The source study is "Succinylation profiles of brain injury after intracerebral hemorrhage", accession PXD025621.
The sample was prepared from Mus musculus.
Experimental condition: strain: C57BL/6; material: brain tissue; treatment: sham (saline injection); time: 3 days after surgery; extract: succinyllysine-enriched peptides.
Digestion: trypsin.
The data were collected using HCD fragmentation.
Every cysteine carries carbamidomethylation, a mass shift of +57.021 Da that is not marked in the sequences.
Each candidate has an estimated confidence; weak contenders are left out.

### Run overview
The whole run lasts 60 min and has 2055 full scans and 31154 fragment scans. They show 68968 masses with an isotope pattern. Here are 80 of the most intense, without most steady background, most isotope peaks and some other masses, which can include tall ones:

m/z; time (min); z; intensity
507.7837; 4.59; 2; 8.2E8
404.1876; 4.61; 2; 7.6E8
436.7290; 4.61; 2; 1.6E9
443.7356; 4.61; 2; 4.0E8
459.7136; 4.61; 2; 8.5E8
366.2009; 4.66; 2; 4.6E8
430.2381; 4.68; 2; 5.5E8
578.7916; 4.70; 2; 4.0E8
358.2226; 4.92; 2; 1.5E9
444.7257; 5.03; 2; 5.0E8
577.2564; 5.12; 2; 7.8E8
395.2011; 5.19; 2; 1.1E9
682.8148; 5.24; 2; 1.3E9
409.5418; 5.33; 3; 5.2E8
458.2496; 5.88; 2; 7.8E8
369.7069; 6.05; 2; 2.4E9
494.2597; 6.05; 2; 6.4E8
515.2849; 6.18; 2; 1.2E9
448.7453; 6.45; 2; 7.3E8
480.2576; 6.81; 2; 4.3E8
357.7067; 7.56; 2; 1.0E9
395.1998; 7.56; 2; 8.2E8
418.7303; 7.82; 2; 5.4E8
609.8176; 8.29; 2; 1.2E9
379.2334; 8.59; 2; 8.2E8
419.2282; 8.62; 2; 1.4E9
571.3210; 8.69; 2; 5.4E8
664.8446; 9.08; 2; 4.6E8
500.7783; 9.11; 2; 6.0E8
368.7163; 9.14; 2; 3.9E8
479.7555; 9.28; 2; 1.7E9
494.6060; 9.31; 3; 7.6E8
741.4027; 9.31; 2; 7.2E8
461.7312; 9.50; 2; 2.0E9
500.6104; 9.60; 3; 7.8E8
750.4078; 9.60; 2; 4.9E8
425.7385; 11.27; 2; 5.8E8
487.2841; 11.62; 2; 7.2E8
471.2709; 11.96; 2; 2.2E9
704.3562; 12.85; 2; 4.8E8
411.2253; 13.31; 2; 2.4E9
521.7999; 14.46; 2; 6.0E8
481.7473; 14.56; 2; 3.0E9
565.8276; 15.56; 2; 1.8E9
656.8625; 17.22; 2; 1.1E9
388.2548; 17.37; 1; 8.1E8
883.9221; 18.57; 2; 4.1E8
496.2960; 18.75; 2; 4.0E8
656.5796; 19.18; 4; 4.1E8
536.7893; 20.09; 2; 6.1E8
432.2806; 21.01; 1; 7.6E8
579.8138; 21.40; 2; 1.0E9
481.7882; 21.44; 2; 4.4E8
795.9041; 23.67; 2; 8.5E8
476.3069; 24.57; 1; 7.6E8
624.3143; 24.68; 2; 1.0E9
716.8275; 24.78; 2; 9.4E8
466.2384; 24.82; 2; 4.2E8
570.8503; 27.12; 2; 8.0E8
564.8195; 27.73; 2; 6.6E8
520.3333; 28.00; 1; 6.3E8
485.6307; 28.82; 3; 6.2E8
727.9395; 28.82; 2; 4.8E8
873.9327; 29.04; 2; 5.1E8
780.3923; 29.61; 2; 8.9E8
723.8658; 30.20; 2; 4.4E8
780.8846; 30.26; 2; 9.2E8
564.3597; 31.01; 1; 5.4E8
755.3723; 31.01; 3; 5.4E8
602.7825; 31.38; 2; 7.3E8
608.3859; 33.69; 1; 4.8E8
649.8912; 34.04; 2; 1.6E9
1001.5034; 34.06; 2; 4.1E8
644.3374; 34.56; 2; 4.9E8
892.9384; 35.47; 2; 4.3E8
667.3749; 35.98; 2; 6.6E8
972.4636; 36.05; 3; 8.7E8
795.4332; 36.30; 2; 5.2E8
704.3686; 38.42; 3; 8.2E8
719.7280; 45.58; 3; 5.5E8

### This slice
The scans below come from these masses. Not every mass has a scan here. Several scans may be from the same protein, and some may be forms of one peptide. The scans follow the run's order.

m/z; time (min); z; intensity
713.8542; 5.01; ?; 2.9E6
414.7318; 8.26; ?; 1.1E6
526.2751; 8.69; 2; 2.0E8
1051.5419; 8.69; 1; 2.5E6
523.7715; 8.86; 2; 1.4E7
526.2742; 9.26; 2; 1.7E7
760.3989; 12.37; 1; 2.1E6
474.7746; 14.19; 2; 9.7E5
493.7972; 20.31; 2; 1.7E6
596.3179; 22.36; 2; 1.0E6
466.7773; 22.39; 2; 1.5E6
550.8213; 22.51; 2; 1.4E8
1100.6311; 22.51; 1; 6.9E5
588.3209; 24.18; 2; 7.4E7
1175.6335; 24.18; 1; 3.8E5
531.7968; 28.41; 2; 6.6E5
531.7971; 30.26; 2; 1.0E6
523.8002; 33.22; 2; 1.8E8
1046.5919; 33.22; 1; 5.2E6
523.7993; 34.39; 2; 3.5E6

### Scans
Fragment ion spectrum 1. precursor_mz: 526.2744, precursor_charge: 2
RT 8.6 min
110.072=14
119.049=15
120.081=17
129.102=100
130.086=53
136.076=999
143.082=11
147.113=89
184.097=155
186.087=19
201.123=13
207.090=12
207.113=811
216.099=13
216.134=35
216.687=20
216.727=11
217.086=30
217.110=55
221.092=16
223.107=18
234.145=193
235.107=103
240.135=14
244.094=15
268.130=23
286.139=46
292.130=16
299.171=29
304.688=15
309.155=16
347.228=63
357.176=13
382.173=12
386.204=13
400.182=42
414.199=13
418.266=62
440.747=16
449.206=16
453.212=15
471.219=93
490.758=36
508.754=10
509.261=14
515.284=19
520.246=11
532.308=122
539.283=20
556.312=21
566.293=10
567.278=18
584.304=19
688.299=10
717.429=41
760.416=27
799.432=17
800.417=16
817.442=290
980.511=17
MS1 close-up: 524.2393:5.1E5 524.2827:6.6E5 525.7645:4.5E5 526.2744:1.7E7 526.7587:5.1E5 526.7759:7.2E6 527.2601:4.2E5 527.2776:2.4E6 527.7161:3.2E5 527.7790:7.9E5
Best candidate: AYGK(+100.02)NALSK [confident, 99%]
Protein: Methylglutaconyl-CoA hydratase, mitochondrial (Auh, Q9JLZ3)
Peak annotations: y1-H2O = 129.102 | y1-NH3 = 130.086 | imm Y = 136.076 | y1 = 147.113 | int(NA) = 186.087 | y4-NH3(2+) = 201.123 | a2 = 207.113 | y2-H2O = 216.134 | int(YG) = 221.092 | y2 = 234.145 | b2 = 235.107 | int(GK(+100.02)) = 286.139 | b3 = 292.130 | int(NAL) = 299.171 | y3 = 347.228 | int(NALS) = 386.204 | int(GK(+100.02)N) = 400.182 | int(K(+100.02)NA) = 414.199 | y4 = 418.266 | int(YGK(+100.02)) = 449.206 | int(GK(+100.02)NA) = 471.219 | y8(2+) = 490.758 | y5-NH3 = 515.284 | b4 = 520.246 | y5 = 532.308 | b6-NH3 = 688.299 | y6 = 760.416 | y7-H2O = 799.432 | y7-NH3 = 800.417 | y7 = 817.442 | y8 = 980.511

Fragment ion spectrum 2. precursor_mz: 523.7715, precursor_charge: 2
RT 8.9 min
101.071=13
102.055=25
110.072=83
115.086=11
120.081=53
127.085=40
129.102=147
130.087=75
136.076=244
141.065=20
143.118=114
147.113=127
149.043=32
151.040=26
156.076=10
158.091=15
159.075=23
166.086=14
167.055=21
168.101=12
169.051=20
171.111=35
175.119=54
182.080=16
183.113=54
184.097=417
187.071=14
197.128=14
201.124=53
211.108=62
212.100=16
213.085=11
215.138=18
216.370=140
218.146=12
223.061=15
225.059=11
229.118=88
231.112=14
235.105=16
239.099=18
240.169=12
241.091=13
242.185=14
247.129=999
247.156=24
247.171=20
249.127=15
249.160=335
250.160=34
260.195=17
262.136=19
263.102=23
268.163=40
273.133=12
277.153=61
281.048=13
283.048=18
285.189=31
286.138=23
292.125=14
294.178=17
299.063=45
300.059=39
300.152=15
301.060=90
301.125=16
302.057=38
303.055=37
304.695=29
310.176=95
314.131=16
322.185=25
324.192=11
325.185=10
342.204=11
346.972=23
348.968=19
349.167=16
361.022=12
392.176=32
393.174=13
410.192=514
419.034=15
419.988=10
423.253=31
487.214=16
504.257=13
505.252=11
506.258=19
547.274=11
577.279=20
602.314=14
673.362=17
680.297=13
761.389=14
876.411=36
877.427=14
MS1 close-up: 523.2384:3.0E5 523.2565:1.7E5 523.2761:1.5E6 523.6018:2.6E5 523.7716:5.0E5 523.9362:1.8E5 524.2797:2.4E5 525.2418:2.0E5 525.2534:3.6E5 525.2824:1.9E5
Best candidate: AVDALK(+100.02)SDK [leaning, 75%]
Protein: Methylglutaconyl-CoA hydratase, mitochondrial (Auh, Q9JLZ3), if the peptide is right
Peak annotations: y1-H2O = 129.102 | y1-NH3 = 130.087 | a2 = 143.118 | y1 = 147.113 | b2 = 171.111 | y2 = 262.136 | b3 = 286.138 | y3 = 349.167 | y4 = 577.279 | y6 = 761.389 | y7 = 876.411

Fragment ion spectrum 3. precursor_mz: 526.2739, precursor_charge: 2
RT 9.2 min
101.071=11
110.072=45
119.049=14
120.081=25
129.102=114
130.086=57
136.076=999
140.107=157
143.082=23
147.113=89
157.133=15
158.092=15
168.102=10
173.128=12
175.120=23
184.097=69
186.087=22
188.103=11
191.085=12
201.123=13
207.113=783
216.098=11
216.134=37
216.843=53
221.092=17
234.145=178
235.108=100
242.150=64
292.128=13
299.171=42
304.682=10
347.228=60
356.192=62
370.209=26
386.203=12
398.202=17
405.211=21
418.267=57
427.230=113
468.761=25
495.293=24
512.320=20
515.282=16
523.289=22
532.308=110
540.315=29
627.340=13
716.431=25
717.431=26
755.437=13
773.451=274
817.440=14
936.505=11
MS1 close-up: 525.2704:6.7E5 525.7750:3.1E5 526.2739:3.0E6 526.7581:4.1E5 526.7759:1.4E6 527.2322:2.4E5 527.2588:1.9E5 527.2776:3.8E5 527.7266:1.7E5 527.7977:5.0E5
Same precursor as scan 1. Shared peaks include that scan's b2, b3, y1, y2, y3, y4, y5 and y7.
Best candidate: AYGK(+100.02)NALSK [confident, 99%]
Protein: Methylglutaconyl-CoA hydratase, mitochondrial (Auh, Q9JLZ3)
Peak annotations: y1-H2O = 129.102 | y1-NH3 = 130.086 | imm Y = 136.076 | y1 = 147.113 | int(NA-CO) = 158.092 | int(NA) = 186.087 | y4-NH3(2+) = 201.123 | a2 = 207.113 | y2-H2O = 216.134 | int(YG) = 221.092 | y2 = 234.145 | b2 = 235.108 | b3 = 292.128 | int(NAL) = 299.171 | y3 = 347.228 | int(NALS) = 386.203 | y4 = 418.267 | y5-NH3 = 515.282 | y5 = 532.308 | y7 = 817.440

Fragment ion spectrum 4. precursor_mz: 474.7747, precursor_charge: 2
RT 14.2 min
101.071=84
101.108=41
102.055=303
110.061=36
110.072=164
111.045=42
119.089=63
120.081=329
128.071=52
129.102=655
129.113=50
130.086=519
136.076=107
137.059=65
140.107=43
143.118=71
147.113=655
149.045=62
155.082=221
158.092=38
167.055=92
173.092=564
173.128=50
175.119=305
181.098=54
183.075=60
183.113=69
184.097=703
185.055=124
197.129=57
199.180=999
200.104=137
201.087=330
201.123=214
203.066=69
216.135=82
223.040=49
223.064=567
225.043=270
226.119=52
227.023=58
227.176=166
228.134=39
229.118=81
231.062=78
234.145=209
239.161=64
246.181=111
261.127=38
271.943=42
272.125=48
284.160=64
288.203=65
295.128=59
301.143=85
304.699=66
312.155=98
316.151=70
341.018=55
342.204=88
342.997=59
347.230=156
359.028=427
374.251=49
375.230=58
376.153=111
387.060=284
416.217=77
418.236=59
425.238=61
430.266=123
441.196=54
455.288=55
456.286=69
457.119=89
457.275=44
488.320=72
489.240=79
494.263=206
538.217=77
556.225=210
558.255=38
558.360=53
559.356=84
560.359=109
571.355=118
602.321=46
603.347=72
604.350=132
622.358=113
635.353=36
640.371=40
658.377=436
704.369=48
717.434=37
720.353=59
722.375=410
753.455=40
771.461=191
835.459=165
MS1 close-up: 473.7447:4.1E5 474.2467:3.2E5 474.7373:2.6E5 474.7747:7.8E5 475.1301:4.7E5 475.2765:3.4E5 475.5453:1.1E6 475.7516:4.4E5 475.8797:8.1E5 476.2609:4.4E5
Best candidate: LLK(+100.02)M(+15.99)LSK [fairly confident, 90%]
Protein: Methylglutaconyl-CoA hydratase, mitochondrial (Auh, Q9JLZ3)
Peak annotations: imm K = 101.108 | y1-H2O = 129.102 | y1-NH3 = 130.086 | y1 = 147.113 | a2 = 199.180 | y2-H2O = 216.135 | b2 = 227.176 | y2 = 234.145 | y3 = 347.230 | y6(2+) = 418.236 | y4-CH4SO = 430.266 | b3 = 455.288 | int(LK(+100.02)M(+15.99)) = 489.240 | y4 = 494.263 | b4 = 602.321 | y5-CH4SO = 658.377 | y5-H2O = 704.369 | y5 = 722.375 | y6-CH4SO = 771.461 | y6 = 835.459

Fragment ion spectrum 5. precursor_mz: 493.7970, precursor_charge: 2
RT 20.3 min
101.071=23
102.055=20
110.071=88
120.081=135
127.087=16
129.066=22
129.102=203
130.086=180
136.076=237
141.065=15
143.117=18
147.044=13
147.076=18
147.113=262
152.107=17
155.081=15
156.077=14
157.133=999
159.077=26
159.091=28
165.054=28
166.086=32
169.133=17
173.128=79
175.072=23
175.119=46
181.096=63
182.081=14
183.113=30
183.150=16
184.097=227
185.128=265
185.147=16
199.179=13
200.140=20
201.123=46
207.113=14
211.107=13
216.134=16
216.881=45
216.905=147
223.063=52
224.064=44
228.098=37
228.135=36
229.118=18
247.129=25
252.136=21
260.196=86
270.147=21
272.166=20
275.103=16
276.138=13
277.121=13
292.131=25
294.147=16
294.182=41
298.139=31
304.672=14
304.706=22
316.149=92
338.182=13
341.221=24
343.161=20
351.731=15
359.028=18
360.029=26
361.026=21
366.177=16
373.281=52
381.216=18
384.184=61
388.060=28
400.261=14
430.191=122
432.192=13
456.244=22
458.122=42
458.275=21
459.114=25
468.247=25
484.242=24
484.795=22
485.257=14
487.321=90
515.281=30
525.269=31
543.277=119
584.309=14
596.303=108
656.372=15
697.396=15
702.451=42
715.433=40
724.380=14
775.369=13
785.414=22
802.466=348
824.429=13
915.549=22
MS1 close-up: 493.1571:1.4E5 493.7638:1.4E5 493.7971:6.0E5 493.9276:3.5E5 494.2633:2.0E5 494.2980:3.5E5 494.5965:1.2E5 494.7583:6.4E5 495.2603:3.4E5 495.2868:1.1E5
Best candidate: ALSK(+100.02)NLLK [fairly confident, 90%]
Protein: Methylglutaconyl-CoA hydratase, mitochondrial (Auh, Q9JLZ3)
Peak annotations: y1-H2O = 129.102 | y1-NH3 = 130.086 | y1 = 147.113 | a2 = 157.133 | int(LS-CO) = 173.128 | int(LS-H2O) = 183.113 | b2 = 185.128 | int(NL-CO) = 200.140 | int(LS) = 201.123 | int(NL) = 228.135 | y2 = 260.196 | int(SK(+100.02)-H2O) = 298.139 | int(SK(+100.02)) = 316.149 | int(K(+100.02)N) = 343.161 | y3 = 373.281 | int(SK(+100.02)N) = 430.191 | int(K(+100.02)NL) = 456.244 | y7(2+) = 458.275 | precursor-H2O(2+) = 484.795 | y4 = 487.321 | int(LSK(+100.02)N) = 543.277 | b5-H2O = 596.303 | y5 = 715.433 | y6 = 802.466 | y7 = 915.549

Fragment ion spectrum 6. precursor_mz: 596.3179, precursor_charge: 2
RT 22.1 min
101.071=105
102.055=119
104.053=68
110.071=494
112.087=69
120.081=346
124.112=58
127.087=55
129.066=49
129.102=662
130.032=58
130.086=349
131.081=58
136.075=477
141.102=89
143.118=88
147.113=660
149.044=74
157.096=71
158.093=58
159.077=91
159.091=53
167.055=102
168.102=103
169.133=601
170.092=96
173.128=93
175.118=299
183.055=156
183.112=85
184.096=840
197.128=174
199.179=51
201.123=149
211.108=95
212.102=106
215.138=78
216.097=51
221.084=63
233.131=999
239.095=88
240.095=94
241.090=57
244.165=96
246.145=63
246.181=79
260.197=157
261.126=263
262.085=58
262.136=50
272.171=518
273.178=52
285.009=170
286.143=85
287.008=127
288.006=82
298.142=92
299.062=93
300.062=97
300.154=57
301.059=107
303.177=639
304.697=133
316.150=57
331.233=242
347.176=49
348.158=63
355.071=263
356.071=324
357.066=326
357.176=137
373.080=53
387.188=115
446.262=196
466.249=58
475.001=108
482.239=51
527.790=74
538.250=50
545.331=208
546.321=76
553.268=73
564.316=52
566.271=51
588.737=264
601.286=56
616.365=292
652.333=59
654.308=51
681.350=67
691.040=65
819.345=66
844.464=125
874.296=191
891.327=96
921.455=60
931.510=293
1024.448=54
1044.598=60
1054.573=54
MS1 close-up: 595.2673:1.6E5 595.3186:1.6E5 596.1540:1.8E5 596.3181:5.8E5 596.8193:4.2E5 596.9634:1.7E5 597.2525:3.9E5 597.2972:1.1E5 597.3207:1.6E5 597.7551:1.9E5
Best candidate: M(+15.99)LSK(+100.02)AVDALK [confident, 99%]
Protein: Methylglutaconyl-CoA hydratase, mitochondrial (Auh, Q9JLZ3)
Peak annotations: imm M = 104.053 | y1-H2O = 129.102 | y1-NH3 = 130.086 | y1 = 147.113 | b2-CH4SO = 197.128 | a2 = 233.131 | y2 = 260.197 | b2 = 261.126 | int(DAL) = 300.154 | y3 = 331.233 | b3 = 348.158 | int(AVDA) = 357.176 | int(SK(+100.02)A) = 387.188 | y4 = 446.262 | y5 = 545.331 | precursor-CH4SO(2+) = 564.316 | y6 = 616.365 | y8 = 931.510 | y9 = 1044.598

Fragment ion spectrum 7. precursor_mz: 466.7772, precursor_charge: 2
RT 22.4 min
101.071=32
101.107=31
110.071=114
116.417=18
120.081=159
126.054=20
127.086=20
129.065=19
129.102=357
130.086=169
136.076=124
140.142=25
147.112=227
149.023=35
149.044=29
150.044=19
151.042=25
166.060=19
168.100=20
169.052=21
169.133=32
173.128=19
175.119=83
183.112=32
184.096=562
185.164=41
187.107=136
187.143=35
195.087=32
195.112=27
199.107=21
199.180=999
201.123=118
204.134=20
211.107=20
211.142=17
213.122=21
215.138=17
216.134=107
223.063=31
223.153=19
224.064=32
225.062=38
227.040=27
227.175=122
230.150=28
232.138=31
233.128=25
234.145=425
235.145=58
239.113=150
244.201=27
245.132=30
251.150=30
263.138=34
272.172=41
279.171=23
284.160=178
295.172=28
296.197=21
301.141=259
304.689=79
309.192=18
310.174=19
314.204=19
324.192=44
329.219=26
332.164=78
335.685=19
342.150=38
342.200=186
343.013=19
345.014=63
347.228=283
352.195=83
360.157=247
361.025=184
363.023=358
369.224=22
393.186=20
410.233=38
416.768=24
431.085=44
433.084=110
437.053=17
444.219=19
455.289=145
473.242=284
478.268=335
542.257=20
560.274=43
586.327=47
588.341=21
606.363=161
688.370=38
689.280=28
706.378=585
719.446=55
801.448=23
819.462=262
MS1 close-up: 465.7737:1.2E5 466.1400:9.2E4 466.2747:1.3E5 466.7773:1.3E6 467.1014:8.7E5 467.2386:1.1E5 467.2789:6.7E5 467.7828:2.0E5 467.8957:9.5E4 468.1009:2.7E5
Against scan 4, the neutral mass is about 16.00 Da lighter. Shared peaks include that scan's b2, b3, y1, y2 and y3. Moved by the same mass, divided by the ion's charge: scan 4's b4 to 586.327, y4 to 478.268, y5 to 706.378, y6 to 819.462, y6(2+) to 410.233.
Best candidate: LLK(+100.02)MLSK [fairly confident, 90%]
Protein: Methylglutaconyl-CoA hydratase, mitochondrial (Auh, Q9JLZ3)
Peak annotations: imm K = 101.107 | y1-H2O = 129.102 | y1-NH3 = 130.086 | y1 = 147.112 | a2 = 199.180 | y2-H2O = 216.134 | b2 = 227.175 | y2 = 234.145 | y3-H2O = 329.219 | int(MLS) = 332.164 | y3 = 347.228 | y6(2+) = 410.233 | b3 = 455.289 | int(LK(+100.02)M) = 473.242 | y4 = 478.268 | int(K(+100.02)MLS) = 560.274 | b4 = 586.327 | y5-H2O = 688.370 | y5 = 706.378 | y6-H2O = 801.448 | y6 = 819.462

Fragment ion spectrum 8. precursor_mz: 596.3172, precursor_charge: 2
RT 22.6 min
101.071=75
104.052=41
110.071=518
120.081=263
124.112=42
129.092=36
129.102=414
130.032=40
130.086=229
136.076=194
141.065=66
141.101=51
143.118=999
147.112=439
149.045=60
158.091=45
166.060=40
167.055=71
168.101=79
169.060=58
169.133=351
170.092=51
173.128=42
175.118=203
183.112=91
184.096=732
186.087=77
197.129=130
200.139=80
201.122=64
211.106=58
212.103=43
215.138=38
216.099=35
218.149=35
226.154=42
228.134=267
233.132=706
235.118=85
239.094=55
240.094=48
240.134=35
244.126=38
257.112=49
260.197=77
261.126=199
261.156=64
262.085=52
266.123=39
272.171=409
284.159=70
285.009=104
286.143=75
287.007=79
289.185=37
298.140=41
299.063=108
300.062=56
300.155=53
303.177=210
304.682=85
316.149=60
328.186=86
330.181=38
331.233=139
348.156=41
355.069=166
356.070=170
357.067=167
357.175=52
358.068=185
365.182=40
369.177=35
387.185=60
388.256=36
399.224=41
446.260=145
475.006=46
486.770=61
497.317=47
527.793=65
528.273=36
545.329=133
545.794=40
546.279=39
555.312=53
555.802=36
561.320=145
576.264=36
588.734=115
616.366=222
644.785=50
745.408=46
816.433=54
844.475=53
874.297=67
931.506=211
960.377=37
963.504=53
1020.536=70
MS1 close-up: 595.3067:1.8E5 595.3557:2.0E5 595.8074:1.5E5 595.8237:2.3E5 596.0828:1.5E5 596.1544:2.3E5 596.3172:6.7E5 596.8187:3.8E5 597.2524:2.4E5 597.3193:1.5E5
Same precursor as scan 6. Shared peaks include scan 6's b3, y1, y2, y3, y4, y5, y6 and y8.
Best candidate: M(+15.99)LSK(+100.02)AVDALK [confident, 99%]
Protein: Methylglutaconyl-CoA hydratase, mitochondrial (Auh, Q9JLZ3)
Peak annotations: imm M = 104.052 | y1-H2O = 129.102 | y1-NH3 = 130.086 | y1 = 147.112 | b2-CH4SO = 197.129 | a2 = 233.132 | y2 = 260.197 | b2 = 261.126 | b3-CH4SO = 284.159 | int(DAL) = 300.155 | y3 = 331.233 | b3 = 348.156 | int(AVDA) = 357.175 | int(SK(+100.02)A-H2O) = 369.177 | int(SK(+100.02)A) = 387.185 | int(K(+100.02)AV) = 399.224 | y4 = 446.260 | y5 = 545.329 | b4 = 576.264 | y6 = 616.366 | y7 = 844.475 | y8 = 931.506

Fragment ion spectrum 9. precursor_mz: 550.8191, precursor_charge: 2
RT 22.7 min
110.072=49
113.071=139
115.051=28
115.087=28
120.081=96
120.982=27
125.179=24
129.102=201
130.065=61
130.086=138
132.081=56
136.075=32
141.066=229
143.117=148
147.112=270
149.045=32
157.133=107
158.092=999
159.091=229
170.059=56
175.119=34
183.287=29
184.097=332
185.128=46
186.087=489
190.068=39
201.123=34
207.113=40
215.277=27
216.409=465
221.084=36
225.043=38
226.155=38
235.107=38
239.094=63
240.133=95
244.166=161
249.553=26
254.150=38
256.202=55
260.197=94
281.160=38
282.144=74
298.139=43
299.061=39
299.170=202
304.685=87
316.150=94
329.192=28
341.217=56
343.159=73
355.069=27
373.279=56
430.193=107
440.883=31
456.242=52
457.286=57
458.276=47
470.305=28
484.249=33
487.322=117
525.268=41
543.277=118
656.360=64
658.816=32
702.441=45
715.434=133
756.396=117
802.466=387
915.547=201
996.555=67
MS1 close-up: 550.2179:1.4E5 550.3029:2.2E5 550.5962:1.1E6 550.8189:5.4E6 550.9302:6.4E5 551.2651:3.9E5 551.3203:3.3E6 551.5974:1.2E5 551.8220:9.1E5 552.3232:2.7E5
Against scan 5, this peptide measures about 114.04 Da heavier. Shared peaks include scan 5's y1, y2, y3, y4, y5, y6, y7 and y7(2+). Shifted by that mass: that scan's b2 to 299.170 (b3 here).
Best candidate: NALSK(+100.02)NLLK [confident, 99%]
Protein: Methylglutaconyl-CoA hydratase, mitochondrial (Auh, Q9JLZ3)
Peak annotations: y1-H2O = 129.102 | y1-NH3 = 130.086 | y1 = 147.112 | int(AL-CO) = 157.133 | a2 = 158.092 | int(AL) = 185.128 | b2 = 186.087 | int(LS) = 201.123 | y4(2+) = 244.166 | y2 = 260.197 | b3-H2O = 281.160 | b3-NH3 = 282.144 | int(SK(+100.02)-H2O) = 298.139 | b3 = 299.170 | int(SK(+100.02)) = 316.150 | int(NLL) = 341.217 | int(K(+100.02)N) = 343.159 | y3 = 373.279 | int(SK(+100.02)N) = 430.193 | int(K(+100.02)NL) = 456.242 | y7(2+) = 458.276 | y4 = 487.322 | int(LSK(+100.02)N) = 543.277 | y5 = 715.434 | y6 = 802.466 | y7 = 915.547

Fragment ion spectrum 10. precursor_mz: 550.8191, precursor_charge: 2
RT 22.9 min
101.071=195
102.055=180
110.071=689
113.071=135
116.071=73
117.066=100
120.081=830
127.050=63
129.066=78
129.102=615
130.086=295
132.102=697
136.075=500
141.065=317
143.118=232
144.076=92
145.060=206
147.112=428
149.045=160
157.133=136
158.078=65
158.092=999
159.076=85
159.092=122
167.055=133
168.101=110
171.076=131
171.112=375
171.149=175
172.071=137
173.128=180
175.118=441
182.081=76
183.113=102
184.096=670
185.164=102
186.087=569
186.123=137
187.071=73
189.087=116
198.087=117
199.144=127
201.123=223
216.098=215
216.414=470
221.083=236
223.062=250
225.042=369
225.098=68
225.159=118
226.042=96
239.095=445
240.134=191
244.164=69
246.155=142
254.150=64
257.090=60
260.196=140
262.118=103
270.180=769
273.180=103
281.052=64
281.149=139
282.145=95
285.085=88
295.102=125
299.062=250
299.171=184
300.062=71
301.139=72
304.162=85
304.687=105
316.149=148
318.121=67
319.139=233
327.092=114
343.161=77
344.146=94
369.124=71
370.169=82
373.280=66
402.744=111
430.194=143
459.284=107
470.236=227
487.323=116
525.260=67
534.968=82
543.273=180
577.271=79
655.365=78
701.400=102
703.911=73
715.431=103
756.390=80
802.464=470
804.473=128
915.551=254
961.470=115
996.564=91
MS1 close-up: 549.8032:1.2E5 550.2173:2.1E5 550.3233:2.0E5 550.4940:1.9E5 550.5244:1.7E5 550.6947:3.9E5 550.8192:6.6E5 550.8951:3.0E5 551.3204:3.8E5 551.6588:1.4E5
The same precursor as scan 9 and at about the same time. Shared peaks include that scan's y1, y2, y3, y4, y4(2+), y5, y6 and y7.
Best candidate: NALSK(+100.02)NLLK [confident, 99%]
Protein: Methylglutaconyl-CoA hydratase, mitochondrial (Auh, Q9JLZ3)
Peak annotations: y1-H2O = 129.102 | y1-NH3 = 130.086 | y1 = 147.112 | a2 = 158.092 | b2 = 186.087 | y4(2+) = 244.164 | y2 = 260.196 | b3-NH3 = 282.145 | b3 = 299.171 | y3 = 373.280 | y4 = 487.323 | y5 = 715.431 | y6 = 802.464 | y7 = 915.551

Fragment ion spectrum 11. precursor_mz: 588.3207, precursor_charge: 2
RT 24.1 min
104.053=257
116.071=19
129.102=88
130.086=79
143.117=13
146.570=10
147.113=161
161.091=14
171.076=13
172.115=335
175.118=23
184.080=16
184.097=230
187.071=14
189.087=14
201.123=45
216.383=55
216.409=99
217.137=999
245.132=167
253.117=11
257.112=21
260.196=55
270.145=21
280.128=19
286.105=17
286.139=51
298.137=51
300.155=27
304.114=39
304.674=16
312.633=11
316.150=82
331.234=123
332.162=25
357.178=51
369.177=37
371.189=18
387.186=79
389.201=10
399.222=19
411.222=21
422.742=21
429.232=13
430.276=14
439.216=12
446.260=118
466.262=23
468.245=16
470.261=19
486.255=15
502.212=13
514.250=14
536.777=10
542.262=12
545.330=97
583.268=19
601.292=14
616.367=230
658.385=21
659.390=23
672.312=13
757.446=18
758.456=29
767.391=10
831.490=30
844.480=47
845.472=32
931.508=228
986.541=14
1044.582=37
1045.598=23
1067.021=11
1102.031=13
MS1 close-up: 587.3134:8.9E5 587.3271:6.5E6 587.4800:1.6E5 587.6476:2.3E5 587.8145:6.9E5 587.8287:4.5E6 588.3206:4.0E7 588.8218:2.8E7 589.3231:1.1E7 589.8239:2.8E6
Compared with scan 8, this peptide measures about 15.99 Da lighter. Shared peaks include scan 8's y1, y2, y3, y4, y5, y6, y7 and y8. Shifted by that mass: scan 8's b2 to 245.132, b3 to 332.162.
Best candidate: MLSK(+100.02)AVDALK [confident, 99%]
Protein: Methylglutaconyl-CoA hydratase, mitochondrial (Auh, Q9JLZ3)
Peak annotations: imm M = 104.053 | y1-H2O = 129.102 | y1-NH3 = 130.086 | y1 = 147.113 | int(DA) = 187.071 | int(LS) = 201.123 | a2 = 217.137 | b2 = 245.132 | y2 = 260.196 | int(AVD) = 286.139 | int(SK(+100.02)-H2O) = 298.137 | int(K(+100.02)A) = 300.155 | int(SK(+100.02)) = 316.150 | y3 = 331.234 | b3 = 332.162 | b6-NH3(2+) = 357.178 | int(SK(+100.02)A-H2O) = 369.177 | int(SK(+100.02)A) = 387.186 | int(K(+100.02)AV) = 399.222 | y7(2+) = 422.742 | y4-NH3 = 429.232 | y4 = 446.260 | y8(2+) = 466.262 | int(SK(+100.02)AV) = 486.255 | int(K(+100.02)AVD) = 514.250 | b4-H2O = 542.262 | y5 = 545.330 | y6 = 616.367 | y7 = 844.480 | y8 = 931.508 | y9 = 1044.582

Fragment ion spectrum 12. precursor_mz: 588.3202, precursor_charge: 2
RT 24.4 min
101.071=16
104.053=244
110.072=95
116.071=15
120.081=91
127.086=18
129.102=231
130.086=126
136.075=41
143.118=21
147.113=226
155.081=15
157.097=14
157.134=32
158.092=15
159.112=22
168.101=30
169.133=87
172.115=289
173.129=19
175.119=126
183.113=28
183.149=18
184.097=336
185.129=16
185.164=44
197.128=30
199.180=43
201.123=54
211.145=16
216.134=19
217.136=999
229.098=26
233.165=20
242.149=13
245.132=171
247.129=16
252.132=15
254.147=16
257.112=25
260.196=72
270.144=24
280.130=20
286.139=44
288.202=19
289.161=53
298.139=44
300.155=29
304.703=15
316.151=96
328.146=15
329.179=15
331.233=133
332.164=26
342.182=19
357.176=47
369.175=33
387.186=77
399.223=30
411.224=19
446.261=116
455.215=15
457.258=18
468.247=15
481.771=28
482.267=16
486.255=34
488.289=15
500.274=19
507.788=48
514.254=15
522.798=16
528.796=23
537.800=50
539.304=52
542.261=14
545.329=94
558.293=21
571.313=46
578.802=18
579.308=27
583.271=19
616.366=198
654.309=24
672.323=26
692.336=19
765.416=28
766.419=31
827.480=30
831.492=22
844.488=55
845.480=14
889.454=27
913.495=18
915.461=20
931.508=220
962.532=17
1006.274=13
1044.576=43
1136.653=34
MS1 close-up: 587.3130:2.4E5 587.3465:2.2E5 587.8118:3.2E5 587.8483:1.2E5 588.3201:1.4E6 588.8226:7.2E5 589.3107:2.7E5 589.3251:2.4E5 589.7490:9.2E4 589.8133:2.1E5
The same precursor as scan 11 and at about the same time. The peaks in common include that scan's b3, y1, y2, y3, y4, y5, y6 and y8.
Best candidate: MLSK(+100.02)AVDALK [confident, 99%]
Protein: Methylglutaconyl-CoA hydratase, mitochondrial (Auh, Q9JLZ3)
Peak annotations: imm M = 104.053 | y1-H2O = 129.102 | y1-NH3 = 130.086 | y1 = 147.113 | int(AL-CO) = 157.134 | int(LS-CO) = 173.129 | int(LS-H2O) = 183.113 | int(AL) = 185.129 | int(LS) = 201.123 | a2 = 217.136 | b2 = 245.132 | y2 = 260.196 | int(AVD) = 286.139 | int(SK(+100.02)-H2O) = 298.139 | int(K(+100.02)A) = 300.155 | int(SK(+100.02)) = 316.151 | y3 = 331.233 | b3 = 332.164 | b6-NH3(2+) = 357.176 | int(SK(+100.02)A-H2O) = 369.175 | int(SK(+100.02)A) = 387.186 | int(K(+100.02)AV) = 399.223 | y4 = 446.261 | int(SK(+100.02)AV) = 486.255 | int(LSK(+100.02)A) = 500.274 | y9(2+) = 522.798 | b4-H2O = 542.261 | y5 = 545.329 | y6 = 616.366 | y8-H2O = 913.495 | y8 = 931.508

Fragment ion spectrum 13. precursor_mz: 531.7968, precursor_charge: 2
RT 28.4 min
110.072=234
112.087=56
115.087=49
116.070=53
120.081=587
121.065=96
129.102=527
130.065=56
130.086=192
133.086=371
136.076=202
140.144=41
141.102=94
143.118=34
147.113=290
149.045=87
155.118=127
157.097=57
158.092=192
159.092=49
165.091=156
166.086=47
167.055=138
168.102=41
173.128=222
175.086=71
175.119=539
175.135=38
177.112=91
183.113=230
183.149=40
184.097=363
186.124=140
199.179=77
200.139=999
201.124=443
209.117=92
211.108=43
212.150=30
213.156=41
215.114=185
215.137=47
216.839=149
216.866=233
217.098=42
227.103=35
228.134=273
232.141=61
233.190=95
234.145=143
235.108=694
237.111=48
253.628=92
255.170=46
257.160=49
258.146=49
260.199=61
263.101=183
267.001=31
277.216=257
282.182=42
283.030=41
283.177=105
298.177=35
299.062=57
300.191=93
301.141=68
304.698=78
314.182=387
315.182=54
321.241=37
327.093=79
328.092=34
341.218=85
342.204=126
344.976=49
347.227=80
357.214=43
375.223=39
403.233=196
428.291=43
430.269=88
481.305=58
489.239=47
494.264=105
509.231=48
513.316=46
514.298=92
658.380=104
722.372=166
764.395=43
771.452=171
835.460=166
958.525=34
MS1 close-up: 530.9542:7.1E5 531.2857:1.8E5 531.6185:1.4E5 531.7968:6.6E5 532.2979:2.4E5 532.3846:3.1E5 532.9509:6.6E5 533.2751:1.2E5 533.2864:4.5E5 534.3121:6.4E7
Against scan 4, this peptide measures about 114.04 Da heavier. Shared peaks include that scan's y1, y2, y3, y4, y5 and y6. Shifted by that mass: scan 4's b2 to 341.218 (b3 here).
Best candidate: NLLK(+100.02)M(+15.99)LSK [confident, 99%]
Protein: Methylglutaconyl-CoA hydratase, mitochondrial (Auh, Q9JLZ3)
Peak annotations: y1-H2O = 129.102 | y1-NH3 = 130.086 | y1 = 147.113 | a2 = 200.139 | b2-NH3 = 211.108 | b2 = 228.134 | y2 = 234.145 | b3 = 341.218 | y3 = 347.227 | y4-CH4SO = 430.269 | y4 = 494.264 | y5-CH4SO = 658.380 | y5 = 722.372 | y6 = 835.460

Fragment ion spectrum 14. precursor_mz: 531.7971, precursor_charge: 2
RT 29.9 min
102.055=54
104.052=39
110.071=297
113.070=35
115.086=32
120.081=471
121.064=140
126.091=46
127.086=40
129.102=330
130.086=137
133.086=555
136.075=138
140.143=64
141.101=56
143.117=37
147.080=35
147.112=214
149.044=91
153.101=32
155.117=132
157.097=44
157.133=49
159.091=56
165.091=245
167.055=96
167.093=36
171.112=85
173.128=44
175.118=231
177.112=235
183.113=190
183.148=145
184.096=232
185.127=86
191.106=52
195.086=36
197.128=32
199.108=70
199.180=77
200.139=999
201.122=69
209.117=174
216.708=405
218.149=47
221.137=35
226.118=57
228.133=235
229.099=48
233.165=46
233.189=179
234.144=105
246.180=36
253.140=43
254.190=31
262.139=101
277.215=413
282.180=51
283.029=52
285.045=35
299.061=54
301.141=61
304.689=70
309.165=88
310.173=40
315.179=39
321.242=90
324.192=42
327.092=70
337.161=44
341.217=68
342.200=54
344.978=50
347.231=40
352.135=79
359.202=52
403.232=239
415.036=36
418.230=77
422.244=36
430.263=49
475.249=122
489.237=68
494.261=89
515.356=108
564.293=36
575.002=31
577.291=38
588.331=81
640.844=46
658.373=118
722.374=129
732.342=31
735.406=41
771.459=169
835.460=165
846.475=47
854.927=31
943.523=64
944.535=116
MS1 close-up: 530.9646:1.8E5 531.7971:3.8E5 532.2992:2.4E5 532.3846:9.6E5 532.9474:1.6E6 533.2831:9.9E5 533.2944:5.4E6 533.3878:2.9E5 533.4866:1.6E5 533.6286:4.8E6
The same precursor as scan 13. The peaks in common include scan 13's b2, b3, y1, y2, y3, y4, y5 and y6.
Best candidate: NLLK(+100.02)M(+15.99)LSK [confident, 99%]
Protein: Methylglutaconyl-CoA hydratase, mitochondrial (Auh, Q9JLZ3)
Peak annotations: imm M = 104.052 | y1-H2O = 129.102 | y1-NH3 = 130.086 | y1 = 147.112 | a2 = 200.139 | b2 = 228.133 | y2 = 234.144 | b3-NH3 = 324.192 | b3 = 341.217 | y3 = 347.231 | y6(2+) = 418.230 | y4-CH4SO = 430.263 | int(LK(+100.02)M(+15.99)) = 489.237 | y4 = 494.261 | y5-CH4SO = 658.373 | y5 = 722.374 | y6-CH4SO = 771.459 | y6 = 835.460

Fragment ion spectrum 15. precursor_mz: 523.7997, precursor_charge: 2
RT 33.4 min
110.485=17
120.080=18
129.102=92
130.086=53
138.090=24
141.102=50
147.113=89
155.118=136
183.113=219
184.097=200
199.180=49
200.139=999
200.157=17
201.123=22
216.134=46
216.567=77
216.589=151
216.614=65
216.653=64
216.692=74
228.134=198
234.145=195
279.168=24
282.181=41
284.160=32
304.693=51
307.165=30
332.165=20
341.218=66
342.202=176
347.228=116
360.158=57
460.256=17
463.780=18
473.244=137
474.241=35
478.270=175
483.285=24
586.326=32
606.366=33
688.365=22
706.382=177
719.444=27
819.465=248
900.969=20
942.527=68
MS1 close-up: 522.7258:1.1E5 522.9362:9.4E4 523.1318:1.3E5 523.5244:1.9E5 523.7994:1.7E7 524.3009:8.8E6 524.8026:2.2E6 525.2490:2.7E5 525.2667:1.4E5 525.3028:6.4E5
Against scan 13, the neutral mass is about 15.99 Da lighter. Recurring here: scan 13's b2, b3, y1, y2 and y3. Shifted by that mass: scan 13's y4 to 478.270, y5 to 706.382, y6 to 819.465.
Best candidate: NLLK(+100.02)MLSK [confident, 99%]
Protein: Methylglutaconyl-CoA hydratase, mitochondrial (Auh, Q9JLZ3)
Peak annotations: y1-H2O = 129.102 | y1-NH3 = 130.086 | y1 = 147.113 | int(LS-H2O) = 183.113 | a2 = 200.139 | int(LS) = 201.123 | y2-H2O = 216.134 | b2 = 228.134 | y2 = 234.145 | int(MLS) = 332.165 | b3 = 341.218 | int(LK(+100.02)) = 342.202 | y3 = 347.228 | int(K(+100.02)M) = 360.158 | y4-H2O = 460.256 | int(LK(+100.02)M) = 473.244 | y4 = 478.270 | int(LLK(+100.02)M) = 586.326 | y5-H2O = 688.365 | y5 = 706.382 | y6 = 819.465

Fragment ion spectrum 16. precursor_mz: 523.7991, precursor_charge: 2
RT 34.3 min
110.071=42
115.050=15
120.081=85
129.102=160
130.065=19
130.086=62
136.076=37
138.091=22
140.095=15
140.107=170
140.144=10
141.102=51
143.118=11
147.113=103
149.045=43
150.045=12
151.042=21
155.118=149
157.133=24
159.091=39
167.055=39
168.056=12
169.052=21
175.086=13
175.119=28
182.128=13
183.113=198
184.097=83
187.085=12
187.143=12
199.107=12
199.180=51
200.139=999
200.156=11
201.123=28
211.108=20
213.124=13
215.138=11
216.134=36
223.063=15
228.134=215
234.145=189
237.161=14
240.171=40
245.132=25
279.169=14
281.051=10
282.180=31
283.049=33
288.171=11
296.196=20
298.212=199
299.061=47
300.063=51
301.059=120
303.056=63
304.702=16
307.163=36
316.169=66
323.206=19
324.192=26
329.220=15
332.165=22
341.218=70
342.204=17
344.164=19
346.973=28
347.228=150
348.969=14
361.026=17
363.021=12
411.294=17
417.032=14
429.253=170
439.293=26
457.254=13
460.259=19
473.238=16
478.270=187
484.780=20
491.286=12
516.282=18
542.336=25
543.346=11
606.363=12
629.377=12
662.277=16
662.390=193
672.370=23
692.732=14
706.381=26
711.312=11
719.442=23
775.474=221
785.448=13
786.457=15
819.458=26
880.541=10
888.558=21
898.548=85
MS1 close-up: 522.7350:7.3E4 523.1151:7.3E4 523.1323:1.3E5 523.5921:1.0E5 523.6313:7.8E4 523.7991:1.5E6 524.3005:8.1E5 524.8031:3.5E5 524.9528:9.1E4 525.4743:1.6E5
The same precursor as scan 15. Recurring here: scan 15's b2, b3, y1, y2, y3, y4, y5 and y6.
Best candidate: NLLK(+100.02)MLSK [confident, 99%]
Protein: Methylglutaconyl-CoA hydratase, mitochondrial (Auh, Q9JLZ3)
Peak annotations: y1-H2O = 129.102 | y1-NH3 = 130.086 | y1 = 147.113 | a2 = 200.139 | b2-NH3 = 211.108 | y2-H2O = 216.134 | b2 = 228.134 | y2 = 234.145 | b3-H2O = 323.206 | b3-NH3 = 324.192 | y3-H2O = 329.220 | int(MLS) = 332.165 | b3 = 341.218 | y3 = 347.228 | y4-H2O = 460.259 | y4 = 478.270 | y5 = 706.381 | y6 = 819.458

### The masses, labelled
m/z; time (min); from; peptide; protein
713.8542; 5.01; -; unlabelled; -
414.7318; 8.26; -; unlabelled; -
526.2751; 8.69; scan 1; AYGK(+100.02)NALSK; Auh
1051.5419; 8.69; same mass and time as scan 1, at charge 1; AYGK(+100.02)NALSK; Auh
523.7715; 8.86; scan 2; AVDALK(+100.02)SDK (uncertain); Auh, if the peptide is right
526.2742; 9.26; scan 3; AYGK(+100.02)NALSK; Auh
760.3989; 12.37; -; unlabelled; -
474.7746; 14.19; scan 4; LLK(+100.02)M(+15.99)LSK; Auh
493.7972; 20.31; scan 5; ALSK(+100.02)NLLK; Auh
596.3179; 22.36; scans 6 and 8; M(+15.99)LSK(+100.02)AVDALK; Auh
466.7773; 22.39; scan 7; LLK(+100.02)MLSK; Auh
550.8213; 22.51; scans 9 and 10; NALSK(+100.02)NLLK; Auh
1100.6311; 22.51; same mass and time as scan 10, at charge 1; NALSK(+100.02)NLLK; Auh
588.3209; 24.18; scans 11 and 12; MLSK(+100.02)AVDALK; Auh
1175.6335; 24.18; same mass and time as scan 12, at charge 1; MLSK(+100.02)AVDALK; Auh
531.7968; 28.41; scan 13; NLLK(+100.02)M(+15.99)LSK; Auh
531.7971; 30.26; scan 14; NLLK(+100.02)M(+15.99)LSK; Auh
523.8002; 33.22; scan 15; NLLK(+100.02)MLSK; Auh
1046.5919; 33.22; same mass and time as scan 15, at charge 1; NLLK(+100.02)MLSK; Auh
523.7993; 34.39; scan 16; NLLK(+100.02)MLSK; Auh

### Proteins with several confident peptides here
- Scans 1, 3, 4, 5, 6, 7, 8, 9, 10, 11, 12, 13, 14, 15 and 16: 6 peptides of Methylglutaconyl-CoA hydratase, mitochondrial (Auh, Q9JLZ3). These scans cover residues 72-94 of its 314 residues. Scan 2 may belong here too.